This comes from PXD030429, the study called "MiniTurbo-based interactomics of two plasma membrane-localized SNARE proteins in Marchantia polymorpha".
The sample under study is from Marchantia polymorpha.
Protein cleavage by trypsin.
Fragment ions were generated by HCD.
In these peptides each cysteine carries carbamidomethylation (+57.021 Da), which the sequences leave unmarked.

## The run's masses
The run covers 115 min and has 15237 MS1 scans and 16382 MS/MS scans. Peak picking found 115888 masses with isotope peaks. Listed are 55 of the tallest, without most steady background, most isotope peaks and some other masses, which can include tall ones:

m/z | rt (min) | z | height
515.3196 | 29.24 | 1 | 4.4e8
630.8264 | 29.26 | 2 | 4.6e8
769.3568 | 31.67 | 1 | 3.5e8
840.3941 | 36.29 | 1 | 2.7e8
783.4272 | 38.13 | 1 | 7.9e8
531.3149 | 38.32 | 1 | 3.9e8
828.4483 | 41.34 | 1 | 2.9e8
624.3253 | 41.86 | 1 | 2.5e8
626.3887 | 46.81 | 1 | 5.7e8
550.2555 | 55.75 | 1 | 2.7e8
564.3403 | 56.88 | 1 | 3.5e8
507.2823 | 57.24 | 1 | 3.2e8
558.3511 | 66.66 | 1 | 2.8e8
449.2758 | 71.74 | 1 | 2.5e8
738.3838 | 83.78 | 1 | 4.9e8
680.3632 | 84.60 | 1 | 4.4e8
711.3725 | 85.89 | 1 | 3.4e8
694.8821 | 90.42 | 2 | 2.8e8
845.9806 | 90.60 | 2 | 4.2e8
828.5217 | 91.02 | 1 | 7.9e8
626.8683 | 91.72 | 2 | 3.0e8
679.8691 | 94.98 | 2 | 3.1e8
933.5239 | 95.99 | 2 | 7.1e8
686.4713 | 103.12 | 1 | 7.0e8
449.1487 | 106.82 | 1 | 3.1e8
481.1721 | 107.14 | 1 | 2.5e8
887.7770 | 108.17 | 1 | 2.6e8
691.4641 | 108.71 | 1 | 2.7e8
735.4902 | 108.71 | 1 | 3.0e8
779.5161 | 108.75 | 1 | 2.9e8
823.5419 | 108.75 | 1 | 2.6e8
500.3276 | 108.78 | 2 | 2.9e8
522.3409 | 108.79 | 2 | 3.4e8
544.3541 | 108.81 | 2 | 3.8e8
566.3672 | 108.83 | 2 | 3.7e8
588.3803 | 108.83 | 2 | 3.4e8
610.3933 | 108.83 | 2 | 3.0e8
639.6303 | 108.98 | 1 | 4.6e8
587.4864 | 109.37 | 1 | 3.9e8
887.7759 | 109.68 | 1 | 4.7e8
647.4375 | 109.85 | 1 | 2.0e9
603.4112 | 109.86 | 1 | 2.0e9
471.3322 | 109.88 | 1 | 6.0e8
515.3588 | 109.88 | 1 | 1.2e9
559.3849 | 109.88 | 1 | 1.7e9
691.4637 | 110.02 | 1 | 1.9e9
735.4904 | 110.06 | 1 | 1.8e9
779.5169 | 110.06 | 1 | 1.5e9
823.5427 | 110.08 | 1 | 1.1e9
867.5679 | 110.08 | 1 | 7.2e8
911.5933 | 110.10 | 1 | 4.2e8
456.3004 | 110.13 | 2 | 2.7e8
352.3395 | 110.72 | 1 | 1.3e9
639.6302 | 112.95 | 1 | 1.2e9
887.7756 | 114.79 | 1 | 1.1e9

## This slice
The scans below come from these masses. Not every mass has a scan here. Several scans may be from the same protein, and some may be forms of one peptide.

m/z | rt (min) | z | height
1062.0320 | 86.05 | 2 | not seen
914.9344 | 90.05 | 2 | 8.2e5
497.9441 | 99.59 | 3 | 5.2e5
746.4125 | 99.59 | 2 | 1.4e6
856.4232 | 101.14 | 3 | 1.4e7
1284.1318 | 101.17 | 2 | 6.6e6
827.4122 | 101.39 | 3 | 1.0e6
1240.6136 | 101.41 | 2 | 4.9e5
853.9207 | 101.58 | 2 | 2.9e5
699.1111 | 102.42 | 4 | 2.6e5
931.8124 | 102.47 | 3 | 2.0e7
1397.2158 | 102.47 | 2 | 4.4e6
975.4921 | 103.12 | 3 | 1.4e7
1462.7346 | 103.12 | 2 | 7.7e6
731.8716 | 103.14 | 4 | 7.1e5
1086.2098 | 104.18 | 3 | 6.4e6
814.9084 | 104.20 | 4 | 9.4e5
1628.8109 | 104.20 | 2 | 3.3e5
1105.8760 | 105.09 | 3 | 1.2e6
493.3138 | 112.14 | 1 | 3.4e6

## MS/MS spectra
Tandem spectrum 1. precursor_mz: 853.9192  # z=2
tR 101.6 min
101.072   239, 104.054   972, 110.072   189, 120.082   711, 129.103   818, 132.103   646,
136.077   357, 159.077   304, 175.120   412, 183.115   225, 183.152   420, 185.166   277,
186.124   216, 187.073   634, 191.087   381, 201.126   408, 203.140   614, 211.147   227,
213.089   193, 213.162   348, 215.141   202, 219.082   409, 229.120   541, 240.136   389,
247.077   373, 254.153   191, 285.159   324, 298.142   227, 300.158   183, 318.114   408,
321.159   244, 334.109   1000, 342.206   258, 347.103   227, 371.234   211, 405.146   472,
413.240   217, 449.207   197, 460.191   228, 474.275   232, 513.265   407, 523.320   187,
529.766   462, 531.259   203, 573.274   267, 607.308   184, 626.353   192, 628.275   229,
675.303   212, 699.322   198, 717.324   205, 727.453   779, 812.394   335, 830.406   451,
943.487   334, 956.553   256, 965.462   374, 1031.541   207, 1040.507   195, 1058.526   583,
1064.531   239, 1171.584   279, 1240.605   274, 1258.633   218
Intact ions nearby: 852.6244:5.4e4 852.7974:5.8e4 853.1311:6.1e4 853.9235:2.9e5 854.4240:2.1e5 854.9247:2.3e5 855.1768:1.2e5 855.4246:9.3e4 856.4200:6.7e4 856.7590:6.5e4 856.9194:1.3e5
Peak assignments:
132.103 y1+ +L
203.140 y2+ +A
449.207 y4+ +MD
371.234 b3+ +EKL
531.259 b4+ +C
717.324 b6+ +DA
830.406 b7+ +I
943.487 b8+ +L
1058.526 b9+ +D
529.766 b9++
1171.584 b10+ +L
1258.633 b11+ +S
300.158 y3-H2O+
240.136 b2-H2O+
628.275 b5-H2O+
699.322 b6-H2O+
812.394 b7-H2O+
1040.507 b9-H2O+
1240.605 b11-H2O+
318.114 MDA internal
334.109 SMD internal
347.103 CDA internal
405.146 SMDA internal
413.240 DAIL internal
104.054 Imm-M
Likeliest peptide: EKLCDAILDLSMDAL (confident)
Source protein: UspA domain-containing protein (AXG93_2619s1040, A0A176VP92)

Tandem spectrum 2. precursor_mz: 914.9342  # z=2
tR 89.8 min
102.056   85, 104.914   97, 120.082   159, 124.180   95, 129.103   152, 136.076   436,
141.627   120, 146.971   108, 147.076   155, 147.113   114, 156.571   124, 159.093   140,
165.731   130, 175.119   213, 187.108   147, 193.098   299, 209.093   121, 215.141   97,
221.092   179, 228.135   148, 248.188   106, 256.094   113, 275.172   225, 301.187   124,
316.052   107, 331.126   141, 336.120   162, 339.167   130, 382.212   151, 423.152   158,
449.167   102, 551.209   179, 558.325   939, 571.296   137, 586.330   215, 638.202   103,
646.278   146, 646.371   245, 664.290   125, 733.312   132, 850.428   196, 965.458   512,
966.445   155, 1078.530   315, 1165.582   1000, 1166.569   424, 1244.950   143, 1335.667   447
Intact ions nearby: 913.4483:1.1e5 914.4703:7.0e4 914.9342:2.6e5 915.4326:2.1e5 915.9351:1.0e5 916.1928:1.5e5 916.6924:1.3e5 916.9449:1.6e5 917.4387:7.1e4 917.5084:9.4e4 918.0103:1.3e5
Peak assignments:
147.113 y1+ +K
275.172 y3+ +GA
558.325 y6+ +PSV
850.428 y8+ +YE
965.458 y9+ +D
1078.530 y10+ +I
1165.582 y11+ +S
1335.667 y13+ +GI
221.092 b2+ +GY
336.120 b3+ +D
423.152 b4+ +S
551.209 b6+ +AG
664.290 b7+ +I
129.103 y1-H2O+
646.278 b7-H2O+
733.312 b8-H2O+
193.098 a2+
187.108 SV internal
228.135 VGA internal
331.126 DSAG internal
102.056 Imm-E
136.076 Imm-Y
Likeliest peptide: GYDSAGISIDYEPSVGAK (confident)
Source protein: glutamine--fructose-6-phosphate transaminase (isomerizing) (MARPO_0131s0027, A0A2R6W861)

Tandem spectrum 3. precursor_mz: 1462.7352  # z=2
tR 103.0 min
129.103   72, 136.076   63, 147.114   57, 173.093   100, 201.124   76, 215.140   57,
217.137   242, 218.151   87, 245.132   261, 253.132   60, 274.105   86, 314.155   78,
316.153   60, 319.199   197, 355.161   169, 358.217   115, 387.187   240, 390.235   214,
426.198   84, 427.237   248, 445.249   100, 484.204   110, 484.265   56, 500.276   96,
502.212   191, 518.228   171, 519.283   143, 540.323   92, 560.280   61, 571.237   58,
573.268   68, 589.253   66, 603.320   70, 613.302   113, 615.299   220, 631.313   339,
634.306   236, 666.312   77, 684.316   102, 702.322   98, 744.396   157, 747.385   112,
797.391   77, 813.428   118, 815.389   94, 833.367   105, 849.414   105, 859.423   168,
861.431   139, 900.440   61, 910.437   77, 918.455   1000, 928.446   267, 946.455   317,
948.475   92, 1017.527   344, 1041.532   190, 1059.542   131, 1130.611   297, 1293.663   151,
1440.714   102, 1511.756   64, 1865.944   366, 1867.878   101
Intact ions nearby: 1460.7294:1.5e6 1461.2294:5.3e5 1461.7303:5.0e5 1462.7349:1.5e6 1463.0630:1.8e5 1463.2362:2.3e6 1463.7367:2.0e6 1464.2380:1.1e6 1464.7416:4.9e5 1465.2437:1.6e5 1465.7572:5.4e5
Peak assignments:
147.114 y1+ +K
218.151 y2+ +A
319.199 y3+ +T
390.235 y4+ +A
519.283 y5+ +E
634.306 y6+ +D
747.385 y7+ +I
861.431 y8+ +N
918.455 y9+ +G
1017.527 y10+ +V
1130.611 y11+ +L
1293.663 y12+ +Y
1865.944 y17+
245.132 b2+ +MI
358.217 b3+ +L
445.249 b4+ +S
631.313 b6+ +GE
744.396 b7+ +L
859.423 b8+ +D
946.455 b9+ +S
1059.542 b10+ +L
129.103 y1-H2O+
201.124 y2-NH3+
900.440 y9-H2O+
427.237 b4-H2O+
484.265 b5-H2O+
613.302 b6-H2O+
928.446 b9-H2O+
1041.532 b10-H2O+
217.137 a2+
603.320 a6+
173.093 AT internal
274.105 SGE internal
316.153 LDS internal
355.161 PEQ internal
387.187 LSGE internal
426.198 PEQA internal
573.268 PEQAF internal
136.076 Imm-Y
Likeliest peptide: MILSGELDSLPEQAFYLVGNIDEATAK (confident)
Source protein: ATP synthase subunit beta, chloroplastic (atpB, P06284)

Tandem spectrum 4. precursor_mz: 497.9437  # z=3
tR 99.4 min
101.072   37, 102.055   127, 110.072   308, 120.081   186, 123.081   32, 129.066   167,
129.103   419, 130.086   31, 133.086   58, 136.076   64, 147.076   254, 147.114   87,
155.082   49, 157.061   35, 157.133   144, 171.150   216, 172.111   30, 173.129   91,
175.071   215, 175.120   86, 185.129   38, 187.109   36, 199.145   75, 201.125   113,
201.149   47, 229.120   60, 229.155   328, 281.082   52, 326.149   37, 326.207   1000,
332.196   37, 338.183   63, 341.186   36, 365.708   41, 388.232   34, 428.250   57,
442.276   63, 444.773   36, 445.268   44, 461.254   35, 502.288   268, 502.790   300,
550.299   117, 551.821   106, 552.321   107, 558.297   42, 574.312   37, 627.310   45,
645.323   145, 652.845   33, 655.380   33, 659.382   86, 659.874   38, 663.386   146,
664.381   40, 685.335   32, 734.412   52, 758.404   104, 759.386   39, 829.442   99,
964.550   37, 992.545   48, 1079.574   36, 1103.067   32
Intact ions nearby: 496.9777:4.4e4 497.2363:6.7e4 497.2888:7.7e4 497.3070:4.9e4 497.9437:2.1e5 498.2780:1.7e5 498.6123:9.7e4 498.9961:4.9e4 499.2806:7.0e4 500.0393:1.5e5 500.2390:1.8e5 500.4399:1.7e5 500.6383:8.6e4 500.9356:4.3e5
Peak assignments:
229.155 y2+ +PL
326.207 y3+ +P
550.299 y5+ +SH
663.386 y6+ +I
332.196 y6++
659.382 y13++
175.071 b2+ +SS
645.323 b7+
758.404 b8+ +L
829.442 b9+ +A
157.061 b2-H2O+
627.310 b7-H2O+
147.076 a2+
157.133 LA-CO internal
173.129 IS-CO internal
185.129 LA internal
201.125 IS internal
229.120 DL internal
338.183 ISH internal
428.250 KDLA internal
110.072 Imm-H
Likeliest peptide: SSGGLKDLAISHPPL (confident)
Source protein: glutamine--fructose-6-phosphate transaminase (isomerizing) (MARPO_0131s0027, A0A2R6W861)

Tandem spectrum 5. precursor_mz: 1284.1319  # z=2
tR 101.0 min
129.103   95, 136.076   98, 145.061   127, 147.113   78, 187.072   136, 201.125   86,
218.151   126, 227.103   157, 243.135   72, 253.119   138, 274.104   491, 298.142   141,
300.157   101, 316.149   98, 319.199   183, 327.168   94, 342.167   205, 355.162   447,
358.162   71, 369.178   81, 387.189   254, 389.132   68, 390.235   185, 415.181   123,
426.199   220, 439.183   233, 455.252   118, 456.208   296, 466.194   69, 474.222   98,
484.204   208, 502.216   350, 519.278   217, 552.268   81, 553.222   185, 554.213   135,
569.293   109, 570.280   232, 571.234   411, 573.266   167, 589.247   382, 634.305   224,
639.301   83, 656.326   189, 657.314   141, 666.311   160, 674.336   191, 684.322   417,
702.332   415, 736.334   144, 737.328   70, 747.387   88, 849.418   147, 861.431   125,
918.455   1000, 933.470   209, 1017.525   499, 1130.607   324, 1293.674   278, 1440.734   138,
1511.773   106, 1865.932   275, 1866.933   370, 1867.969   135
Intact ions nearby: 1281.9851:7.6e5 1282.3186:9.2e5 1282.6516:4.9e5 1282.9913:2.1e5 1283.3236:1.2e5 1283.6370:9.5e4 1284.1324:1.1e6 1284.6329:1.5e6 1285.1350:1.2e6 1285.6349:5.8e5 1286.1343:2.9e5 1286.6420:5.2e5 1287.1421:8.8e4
Against scan 3, this peptide measures about 357.21 Da lighter. Recurring here: scan 3's y6+, y7+, y8+, y9+, y10+, y11+, y12+ and y17+. Shifted by that mass: that scan's b6+ to 274.104 (b3+ here), b7+ to 387.189 (b4+ here), b8+ to 502.216 (b5+ here), b9+ to 589.247 (b6+ here), b10+ to 702.332 (b7+ here).
Peak assignments:
147.113 y1+ +K
218.151 y2+ +A
319.199 y3+ +T
390.235 y4+ +A
519.278 y5+ +E
634.305 y6+ +D
747.387 y7+ +I
861.431 y8+ +N
918.455 y9+ +G
1017.525 y10+ +V
1130.607 y11+ +L
1293.674 y12+ +Y
1440.734 y13+ +F
1511.773 y14+ +A
1865.932 y17+ +PEQ
933.470 y17++
145.061 b2+ +SG
274.104 b3+ +E
387.189 b4+ +L
502.216 b5+ +D
589.247 b6+ +S
702.332 b7+ +L
129.103 y1-H2O+
201.125 y2-NH3+
369.178 b4-H2O+
484.204 b5-H2O+
571.234 b6-H2O+
684.322 b7-H2O+
474.222 a5+
674.336 a7+
187.072 GE internal
227.103 PE internal
243.135 EL internal
298.142 LDS-H2O internal
300.157 GEL internal
316.149 LDS internal
355.162 PEQ internal
358.162 ELD internal
415.181 GELD internal
426.199 PEQA internal
573.266 PEQAF internal
736.334 PEQAFY internal
136.076 Imm-Y
1866.933 y17+ isotope
Likeliest peptide: SGELDSLPEQAFYLVGNIDEATAK (confident)
Source protein: ATP synthase subunit beta, chloroplastic (atpB, P06284)

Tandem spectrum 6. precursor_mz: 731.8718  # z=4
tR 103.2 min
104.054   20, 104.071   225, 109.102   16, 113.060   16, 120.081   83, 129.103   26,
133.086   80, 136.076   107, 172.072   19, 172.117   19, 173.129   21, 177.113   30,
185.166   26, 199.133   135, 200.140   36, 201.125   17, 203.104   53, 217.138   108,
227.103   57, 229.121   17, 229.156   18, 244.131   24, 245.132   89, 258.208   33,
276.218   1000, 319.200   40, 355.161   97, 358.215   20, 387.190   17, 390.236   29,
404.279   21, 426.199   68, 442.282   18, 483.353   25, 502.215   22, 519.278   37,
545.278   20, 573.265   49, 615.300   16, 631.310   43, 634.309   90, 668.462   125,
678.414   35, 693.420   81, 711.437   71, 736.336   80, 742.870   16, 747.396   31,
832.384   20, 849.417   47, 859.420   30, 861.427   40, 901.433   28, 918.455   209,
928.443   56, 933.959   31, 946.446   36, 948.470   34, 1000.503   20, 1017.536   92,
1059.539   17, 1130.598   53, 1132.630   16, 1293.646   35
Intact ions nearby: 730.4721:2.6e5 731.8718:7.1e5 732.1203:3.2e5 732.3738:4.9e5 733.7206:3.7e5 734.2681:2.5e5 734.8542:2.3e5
The same neutral mass as scan 3, at another charge and at about the same time. Shared peaks include scan 3's y5+, y6+, y7+, y8+, y9+, y10+, y11+ and y12+.
Peak assignments:
319.200 y3+ +TAK
390.236 y4+ +A
519.278 y5+ +E
634.309 y6+ +D
747.396 y7+ +I
861.427 y8+ +N
918.455 y9+ +G
1017.536 y10+ +V
1130.598 y11+ +L
1293.646 y12+ +Y
245.132 b2+ +MI
358.215 b3+ +L
631.310 b6+ +SGE
859.420 b8+ +LD
946.446 b9+ +S
1059.539 b10+ +L
129.103 y1-H2O+
200.140 y2-H2O+
201.125 y2-NH3+
901.433 y9-NH3+
1000.503 y10-NH3+
928.443 b9-H2O+
217.138 a2+
244.131 ATA internal
355.161 PEQ internal
387.190 LSGE internal
426.199 PEQA internal
573.265 PEQAF internal
104.054 Imm-M
120.081 Imm-F
136.076 Imm-Y
Likeliest peptide: MILSGELDSLPEQAFYLVGNIDEATAK (confident)
Source protein: ATP synthase subunit beta, chloroplastic (atpB, P06284)

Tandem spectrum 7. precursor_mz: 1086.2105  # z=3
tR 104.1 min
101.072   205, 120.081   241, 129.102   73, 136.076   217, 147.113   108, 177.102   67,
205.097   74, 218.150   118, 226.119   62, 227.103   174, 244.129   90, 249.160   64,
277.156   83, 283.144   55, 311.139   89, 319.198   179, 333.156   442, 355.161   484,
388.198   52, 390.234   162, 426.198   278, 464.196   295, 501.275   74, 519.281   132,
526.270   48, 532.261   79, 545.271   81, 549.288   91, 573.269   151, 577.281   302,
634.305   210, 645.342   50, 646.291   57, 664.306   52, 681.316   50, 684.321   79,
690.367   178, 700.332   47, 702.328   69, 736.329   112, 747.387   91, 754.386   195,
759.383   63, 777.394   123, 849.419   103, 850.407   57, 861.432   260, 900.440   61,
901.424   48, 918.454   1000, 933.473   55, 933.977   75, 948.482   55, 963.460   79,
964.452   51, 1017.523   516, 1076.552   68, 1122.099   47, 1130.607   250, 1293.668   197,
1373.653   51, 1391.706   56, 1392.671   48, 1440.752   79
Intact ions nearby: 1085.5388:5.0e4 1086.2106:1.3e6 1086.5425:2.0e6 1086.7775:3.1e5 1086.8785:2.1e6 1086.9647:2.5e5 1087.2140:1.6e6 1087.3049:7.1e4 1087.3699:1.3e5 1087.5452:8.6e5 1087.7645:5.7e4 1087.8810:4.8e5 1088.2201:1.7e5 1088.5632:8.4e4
Relative to scan 6, the neutral mass is about 332.15 Da heavier. Shared peaks include scan 6's y5+, y6+, y7+, y8+, y9+, y10+, y11+ and y12+. Shifted by that mass: scan 6's b2+ to 577.281 (b5+ here), b3+ to 690.367 (b6+ here), b6+ to 963.460 (b9+ here).
Peak assignments:
147.113 y1+ +K
218.150 y2+ +A
319.198 y3+ +T
390.234 y4+ +A
519.281 y5+ +E
634.305 y6+ +D
747.387 y7+ +I
861.432 y8+ +N
918.454 y9+ +G
1017.523 y10+ +V
1130.607 y11+ +L
1293.668 y12+ +Y
933.473 y17++
205.097 b2+ +GF
333.156 b3+ +Q
464.196 b4+ +M
577.281 b5+ +I
690.367 b6+ +L
777.394 b7+ +S
963.460 b9+ +GE
1076.552 b10+ +L
129.102 y1-H2O+
900.440 y9-H2O+
901.424 y9-NH3+
759.383 b7-H2O+
177.102 a2+
549.288 a5+
226.119 ATA-H2O internal
227.103 PE internal
244.129 ATA internal
249.160 YL-CO internal
277.156 YL internal
283.144 FY-CO internal
311.139 FY internal
355.161 PEQ internal
426.198 PEQA internal
573.269 PEQAF internal
736.329 PEQAFY internal
101.072 Imm-Q
120.081 Imm-F
136.076 Imm-Y
933.977 y17++ isotope
Likeliest peptide: GFQMILSGELDSLPEQAFYLVGNIDEATAK (confident)
Source protein: ATP synthase subunit beta, chloroplastic (atpB, P06284)

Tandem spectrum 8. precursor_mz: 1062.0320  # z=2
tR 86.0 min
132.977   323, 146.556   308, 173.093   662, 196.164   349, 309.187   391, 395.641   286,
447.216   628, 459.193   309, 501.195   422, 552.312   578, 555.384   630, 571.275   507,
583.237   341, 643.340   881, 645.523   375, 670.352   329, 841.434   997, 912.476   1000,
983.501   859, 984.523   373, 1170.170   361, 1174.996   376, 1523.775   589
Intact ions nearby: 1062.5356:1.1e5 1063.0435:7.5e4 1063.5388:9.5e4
Peak assignments:
447.216 y4+
643.340 y6+ +PV
841.434 y8+ +PT
912.476 y9+ +A
983.501 y10+ +A
1523.775 y16+
501.195 b5+
583.237 b6-NH3+
173.093 a2+
Likeliest peptide: AEDNAVAAAEVVAAPTPVENGK (fairly confident)
Source protein: Nucleolar protein 56 (AXG93_2415s1090, A0A176VUP9)

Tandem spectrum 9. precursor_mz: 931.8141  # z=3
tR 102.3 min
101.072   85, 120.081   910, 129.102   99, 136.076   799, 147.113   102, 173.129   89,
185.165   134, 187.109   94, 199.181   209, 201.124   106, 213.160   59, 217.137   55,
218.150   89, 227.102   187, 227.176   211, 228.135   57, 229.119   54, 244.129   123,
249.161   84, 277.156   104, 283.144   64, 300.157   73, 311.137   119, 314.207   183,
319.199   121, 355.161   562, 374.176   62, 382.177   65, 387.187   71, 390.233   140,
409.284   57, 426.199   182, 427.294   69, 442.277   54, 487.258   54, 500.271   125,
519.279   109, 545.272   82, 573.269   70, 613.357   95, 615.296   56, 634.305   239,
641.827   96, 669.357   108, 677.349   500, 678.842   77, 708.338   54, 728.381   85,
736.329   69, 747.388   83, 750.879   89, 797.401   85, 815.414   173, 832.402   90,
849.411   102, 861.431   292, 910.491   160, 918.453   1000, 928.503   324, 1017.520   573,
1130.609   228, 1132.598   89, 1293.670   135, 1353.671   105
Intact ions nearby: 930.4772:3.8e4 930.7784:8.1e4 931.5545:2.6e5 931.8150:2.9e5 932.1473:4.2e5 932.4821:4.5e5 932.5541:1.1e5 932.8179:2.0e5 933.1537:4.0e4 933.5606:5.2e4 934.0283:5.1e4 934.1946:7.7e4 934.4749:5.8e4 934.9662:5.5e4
Compared with scan 3, this peptide measures about 131.04 Da lighter. The peaks in common include that scan's y5+, y6+, y7+, y8+, y9+, y10+, y11+ and y12+. Moved by the same mass: that scan's b3+ to 227.176 (b2+ here), b4+ to 314.207 (b3+ here), b6+ to 500.271 (b5+ here), b7+ to 613.357 (b6+ here), b8+ to 728.381 (b7+ here).
Peak assignments:
147.113 y1+ +K
218.150 y2+ +A
319.199 y3+ +T
390.233 y4+ +A
519.279 y5+ +E
634.305 y6+ +D
747.388 y7+ +I
861.431 y8+ +N
918.453 y9+ +G
1017.520 y10+ +V
1130.609 y11+ +L
1293.670 y12+ +Y
227.176 b2+ +IL
314.207 b3+ +S
500.271 b5+ +GE
613.357 b6+ +L
728.381 b7+ +D
815.414 b8+ +S
928.503 b9+ +L
1353.671 b13+
129.102 y1-H2O+
201.124 y2-NH3+
187.109 y4-NH3++
797.401 b8-H2O+
910.491 b9-H2O+
199.181 a2+
185.165 LV-CO internal
213.160 LV internal
227.102 PE internal
228.135 NI internal
229.119 LD internal
244.129 ATA internal
249.161 YL-CO internal
277.156 YL internal
283.144 FY-CO internal
300.157 GEL internal
311.137 FY internal
355.161 PEQ internal
382.177 AFY internal
387.187 LSGE internal
426.199 PEQA internal
573.269 PEQAF internal
736.329 PEQAFY internal
101.072 Imm-Q
120.081 Imm-F
136.076 Imm-Y
Likeliest peptide: ILSGELDSLPEQAFYLVGNIDEATAK (confident)
Source protein: ATP synthase subunit beta, chloroplastic (atpB, P06284)

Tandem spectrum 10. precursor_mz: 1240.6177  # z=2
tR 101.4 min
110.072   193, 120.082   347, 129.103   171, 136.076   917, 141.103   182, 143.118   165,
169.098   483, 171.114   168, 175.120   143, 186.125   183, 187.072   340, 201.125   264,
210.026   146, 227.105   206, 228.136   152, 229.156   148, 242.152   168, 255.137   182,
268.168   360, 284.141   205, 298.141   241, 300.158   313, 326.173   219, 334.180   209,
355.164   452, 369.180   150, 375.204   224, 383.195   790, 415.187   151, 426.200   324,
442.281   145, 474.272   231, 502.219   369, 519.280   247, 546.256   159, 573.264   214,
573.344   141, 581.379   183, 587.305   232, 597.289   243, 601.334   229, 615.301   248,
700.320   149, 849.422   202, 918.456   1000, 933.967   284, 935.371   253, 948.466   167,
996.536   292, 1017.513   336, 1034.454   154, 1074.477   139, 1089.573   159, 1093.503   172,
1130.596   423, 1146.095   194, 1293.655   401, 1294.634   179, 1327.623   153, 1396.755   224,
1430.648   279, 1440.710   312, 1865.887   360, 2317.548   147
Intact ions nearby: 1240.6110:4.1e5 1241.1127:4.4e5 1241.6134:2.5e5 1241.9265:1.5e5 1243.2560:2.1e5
Compared with scan 5, the neutral mass is about 87.03 Da lighter. The peaks in common include scan 5's y5+, y9+, y10+, y11+, y12+ and y13+. Moved by the same mass: that scan's b3+ to 187.072 (b2+ here), b4+ to 300.158 (b3+ here), b5+ to 415.187 (b4+ here), b6+ to 502.219 (b5+ here), b7+ to 615.301 (b6+ here).
Peak assignments:
519.280 y5+
918.456 y9+
1017.513 y10+ +V
1130.596 y11+ +L
1293.655 y12+ +Y
1440.710 y13+ +F
187.072 b2+ +GE
300.158 b3+ +L
415.187 b4+ +D
502.219 b5+ +S
615.301 b6+ +L
129.103 y1-H2O+
201.125 y2-NH3+
597.289 b6-H2O+
587.305 a6+
355.164 PEQ internal
426.200 PEQA internal
120.082 Imm-F
136.076 Imm-Y
Likeliest peptide: GELDSLPEQAFYLVGNIDEATAK (confident)
Source protein: ATP synthase subunit beta, chloroplastic (atpB, P06284)

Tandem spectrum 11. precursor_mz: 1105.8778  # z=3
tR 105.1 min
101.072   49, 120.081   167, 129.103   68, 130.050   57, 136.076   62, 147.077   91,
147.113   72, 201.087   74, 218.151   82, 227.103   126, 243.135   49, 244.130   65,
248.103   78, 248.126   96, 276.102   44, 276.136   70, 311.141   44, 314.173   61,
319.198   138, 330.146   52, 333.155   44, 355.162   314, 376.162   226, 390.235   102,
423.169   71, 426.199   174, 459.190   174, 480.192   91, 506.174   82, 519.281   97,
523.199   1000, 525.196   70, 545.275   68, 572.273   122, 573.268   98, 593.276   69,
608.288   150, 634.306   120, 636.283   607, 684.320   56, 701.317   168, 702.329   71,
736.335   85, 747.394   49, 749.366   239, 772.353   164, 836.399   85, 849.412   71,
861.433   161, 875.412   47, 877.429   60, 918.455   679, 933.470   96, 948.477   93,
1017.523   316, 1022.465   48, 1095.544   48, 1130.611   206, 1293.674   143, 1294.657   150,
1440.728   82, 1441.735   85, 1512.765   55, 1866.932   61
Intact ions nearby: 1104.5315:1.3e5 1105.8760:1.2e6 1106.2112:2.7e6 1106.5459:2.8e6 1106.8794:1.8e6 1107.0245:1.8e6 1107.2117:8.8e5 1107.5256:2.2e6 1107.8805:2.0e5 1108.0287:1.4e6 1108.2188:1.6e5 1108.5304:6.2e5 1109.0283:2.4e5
Relative to scan 7, this peptide measures about 59.00 Da heavier. The peaks in common include that scan's y6+, y7+, y8+, y9+, y10+, y11+, y12+ and y17++. Shifted by that mass: that scan's b4+ to 523.199, b5+ to 636.283, b6+ to 749.366, b7+ to 836.399, b9+ to 1022.465.
Peak assignments:
147.113 y1+ +K
218.151 y2+ +A
319.198 y3+ +T
390.235 y4+ +A
519.281 y5+ +E
634.306 y6+ +D
747.394 y7+ +I
861.433 y8+ +N
918.455 y9+ +G
1017.523 y10+ +V
1130.611 y11+ +L
1293.674 y12+ +Y
1440.728 y13+ +F
933.470 y17++
248.103 b2+ +(+43.01)-GF
376.162 b3+ +Q
523.199 b4+ +M(+15.99)
636.283 b5+ +I
749.366 b6+ +L
836.399 b7+ +S
1022.465 b9+ +GE
129.103 y1-H2O+
506.174 b4-NH3+
875.412 b8-H2O+
608.288 a5+
201.087 EA internal
227.103 PE internal
243.135 EL internal
244.130 ATA internal
276.102 QM(+15.99) internal
276.136 FQ internal
311.141 FY internal
355.162 PEQ internal
423.169 FQM(+15.99) internal
426.199 PEQA internal
573.268 PEQAF internal
736.335 PEQAFY internal
101.072 Imm-Q
120.081 Imm-F
136.076 Imm-Y
1441.735 y13+ isotope
Likeliest peptide: (+43.01)-GFQM(+15.99)ILSGELDSLPEQAFYLVGNIDEATAK (fairly confident)
Source protein: ATP synthase subunit beta, chloroplastic (atpB, P06284)

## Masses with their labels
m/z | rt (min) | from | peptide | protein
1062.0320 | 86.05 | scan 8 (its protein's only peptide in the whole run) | AEDNAVAAAEVVAAPTPVENGK | Nucleolar protein 56 (A0A176VUP9) (rests on one peptide)
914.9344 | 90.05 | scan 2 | GYDSAGISIDYEPSVGAK | glutamine--fructose-6-phosphate transaminase (isomerizing) (A0A2R6W861)
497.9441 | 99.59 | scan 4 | SSGGLKDLAISHPPL | glutamine--fructose-6-phosphate transaminase (isomerizing) (A0A2R6W861)
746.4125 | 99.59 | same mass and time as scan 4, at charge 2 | SSGGLKDLAISHPPL | glutamine--fructose-6-phosphate transaminase (isomerizing) (A0A2R6W861)
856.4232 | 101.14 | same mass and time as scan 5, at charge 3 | SGELDSLPEQAFYLVGNIDEATAK | atpB
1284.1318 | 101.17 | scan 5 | SGELDSLPEQAFYLVGNIDEATAK | atpB
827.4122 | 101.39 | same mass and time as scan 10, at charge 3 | GELDSLPEQAFYLVGNIDEATAK | atpB
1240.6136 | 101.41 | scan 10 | GELDSLPEQAFYLVGNIDEATAK | atpB
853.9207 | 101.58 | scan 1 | EKLCDAILDLSMDAL | UspA domain-containing protein (A0A176VP92)
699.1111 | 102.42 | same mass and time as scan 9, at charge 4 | ILSGELDSLPEQAFYLVGNIDEATAK | atpB
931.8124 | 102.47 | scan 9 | ILSGELDSLPEQAFYLVGNIDEATAK | atpB
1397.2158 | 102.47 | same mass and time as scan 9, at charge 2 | ILSGELDSLPEQAFYLVGNIDEATAK | atpB
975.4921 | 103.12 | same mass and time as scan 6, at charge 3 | MILSGELDSLPEQAFYLVGNIDEATAK | atpB
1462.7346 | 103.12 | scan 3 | MILSGELDSLPEQAFYLVGNIDEATAK | atpB
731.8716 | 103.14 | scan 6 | MILSGELDSLPEQAFYLVGNIDEATAK | atpB
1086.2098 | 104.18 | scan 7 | GFQMILSGELDSLPEQAFYLVGNIDEATAK | atpB
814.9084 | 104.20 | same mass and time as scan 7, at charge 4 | GFQMILSGELDSLPEQAFYLVGNIDEATAK | atpB
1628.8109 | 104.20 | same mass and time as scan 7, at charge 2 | GFQMILSGELDSLPEQAFYLVGNIDEATAK | atpB
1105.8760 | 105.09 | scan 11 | (+43.01)-GFQM(+15.99)ILSGELDSLPEQAFYLVGNIDEATAK | atpB
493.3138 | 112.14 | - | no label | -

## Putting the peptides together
- Scans 2 and 4: 2 peptides of glutamine--fructose-6-phosphate transaminase (isomerizing) (MARPO_0131s0027, A0A2R6W861). These scans cover residues 34-66 of its 694 residues.
- Scans 3, 5, 6, 7, 9, 10 and 11: 5 peptides of ATP synthase subunit beta, chloroplastic (atpB, P06284). These scans cover residues 455-484 of its 492 residues.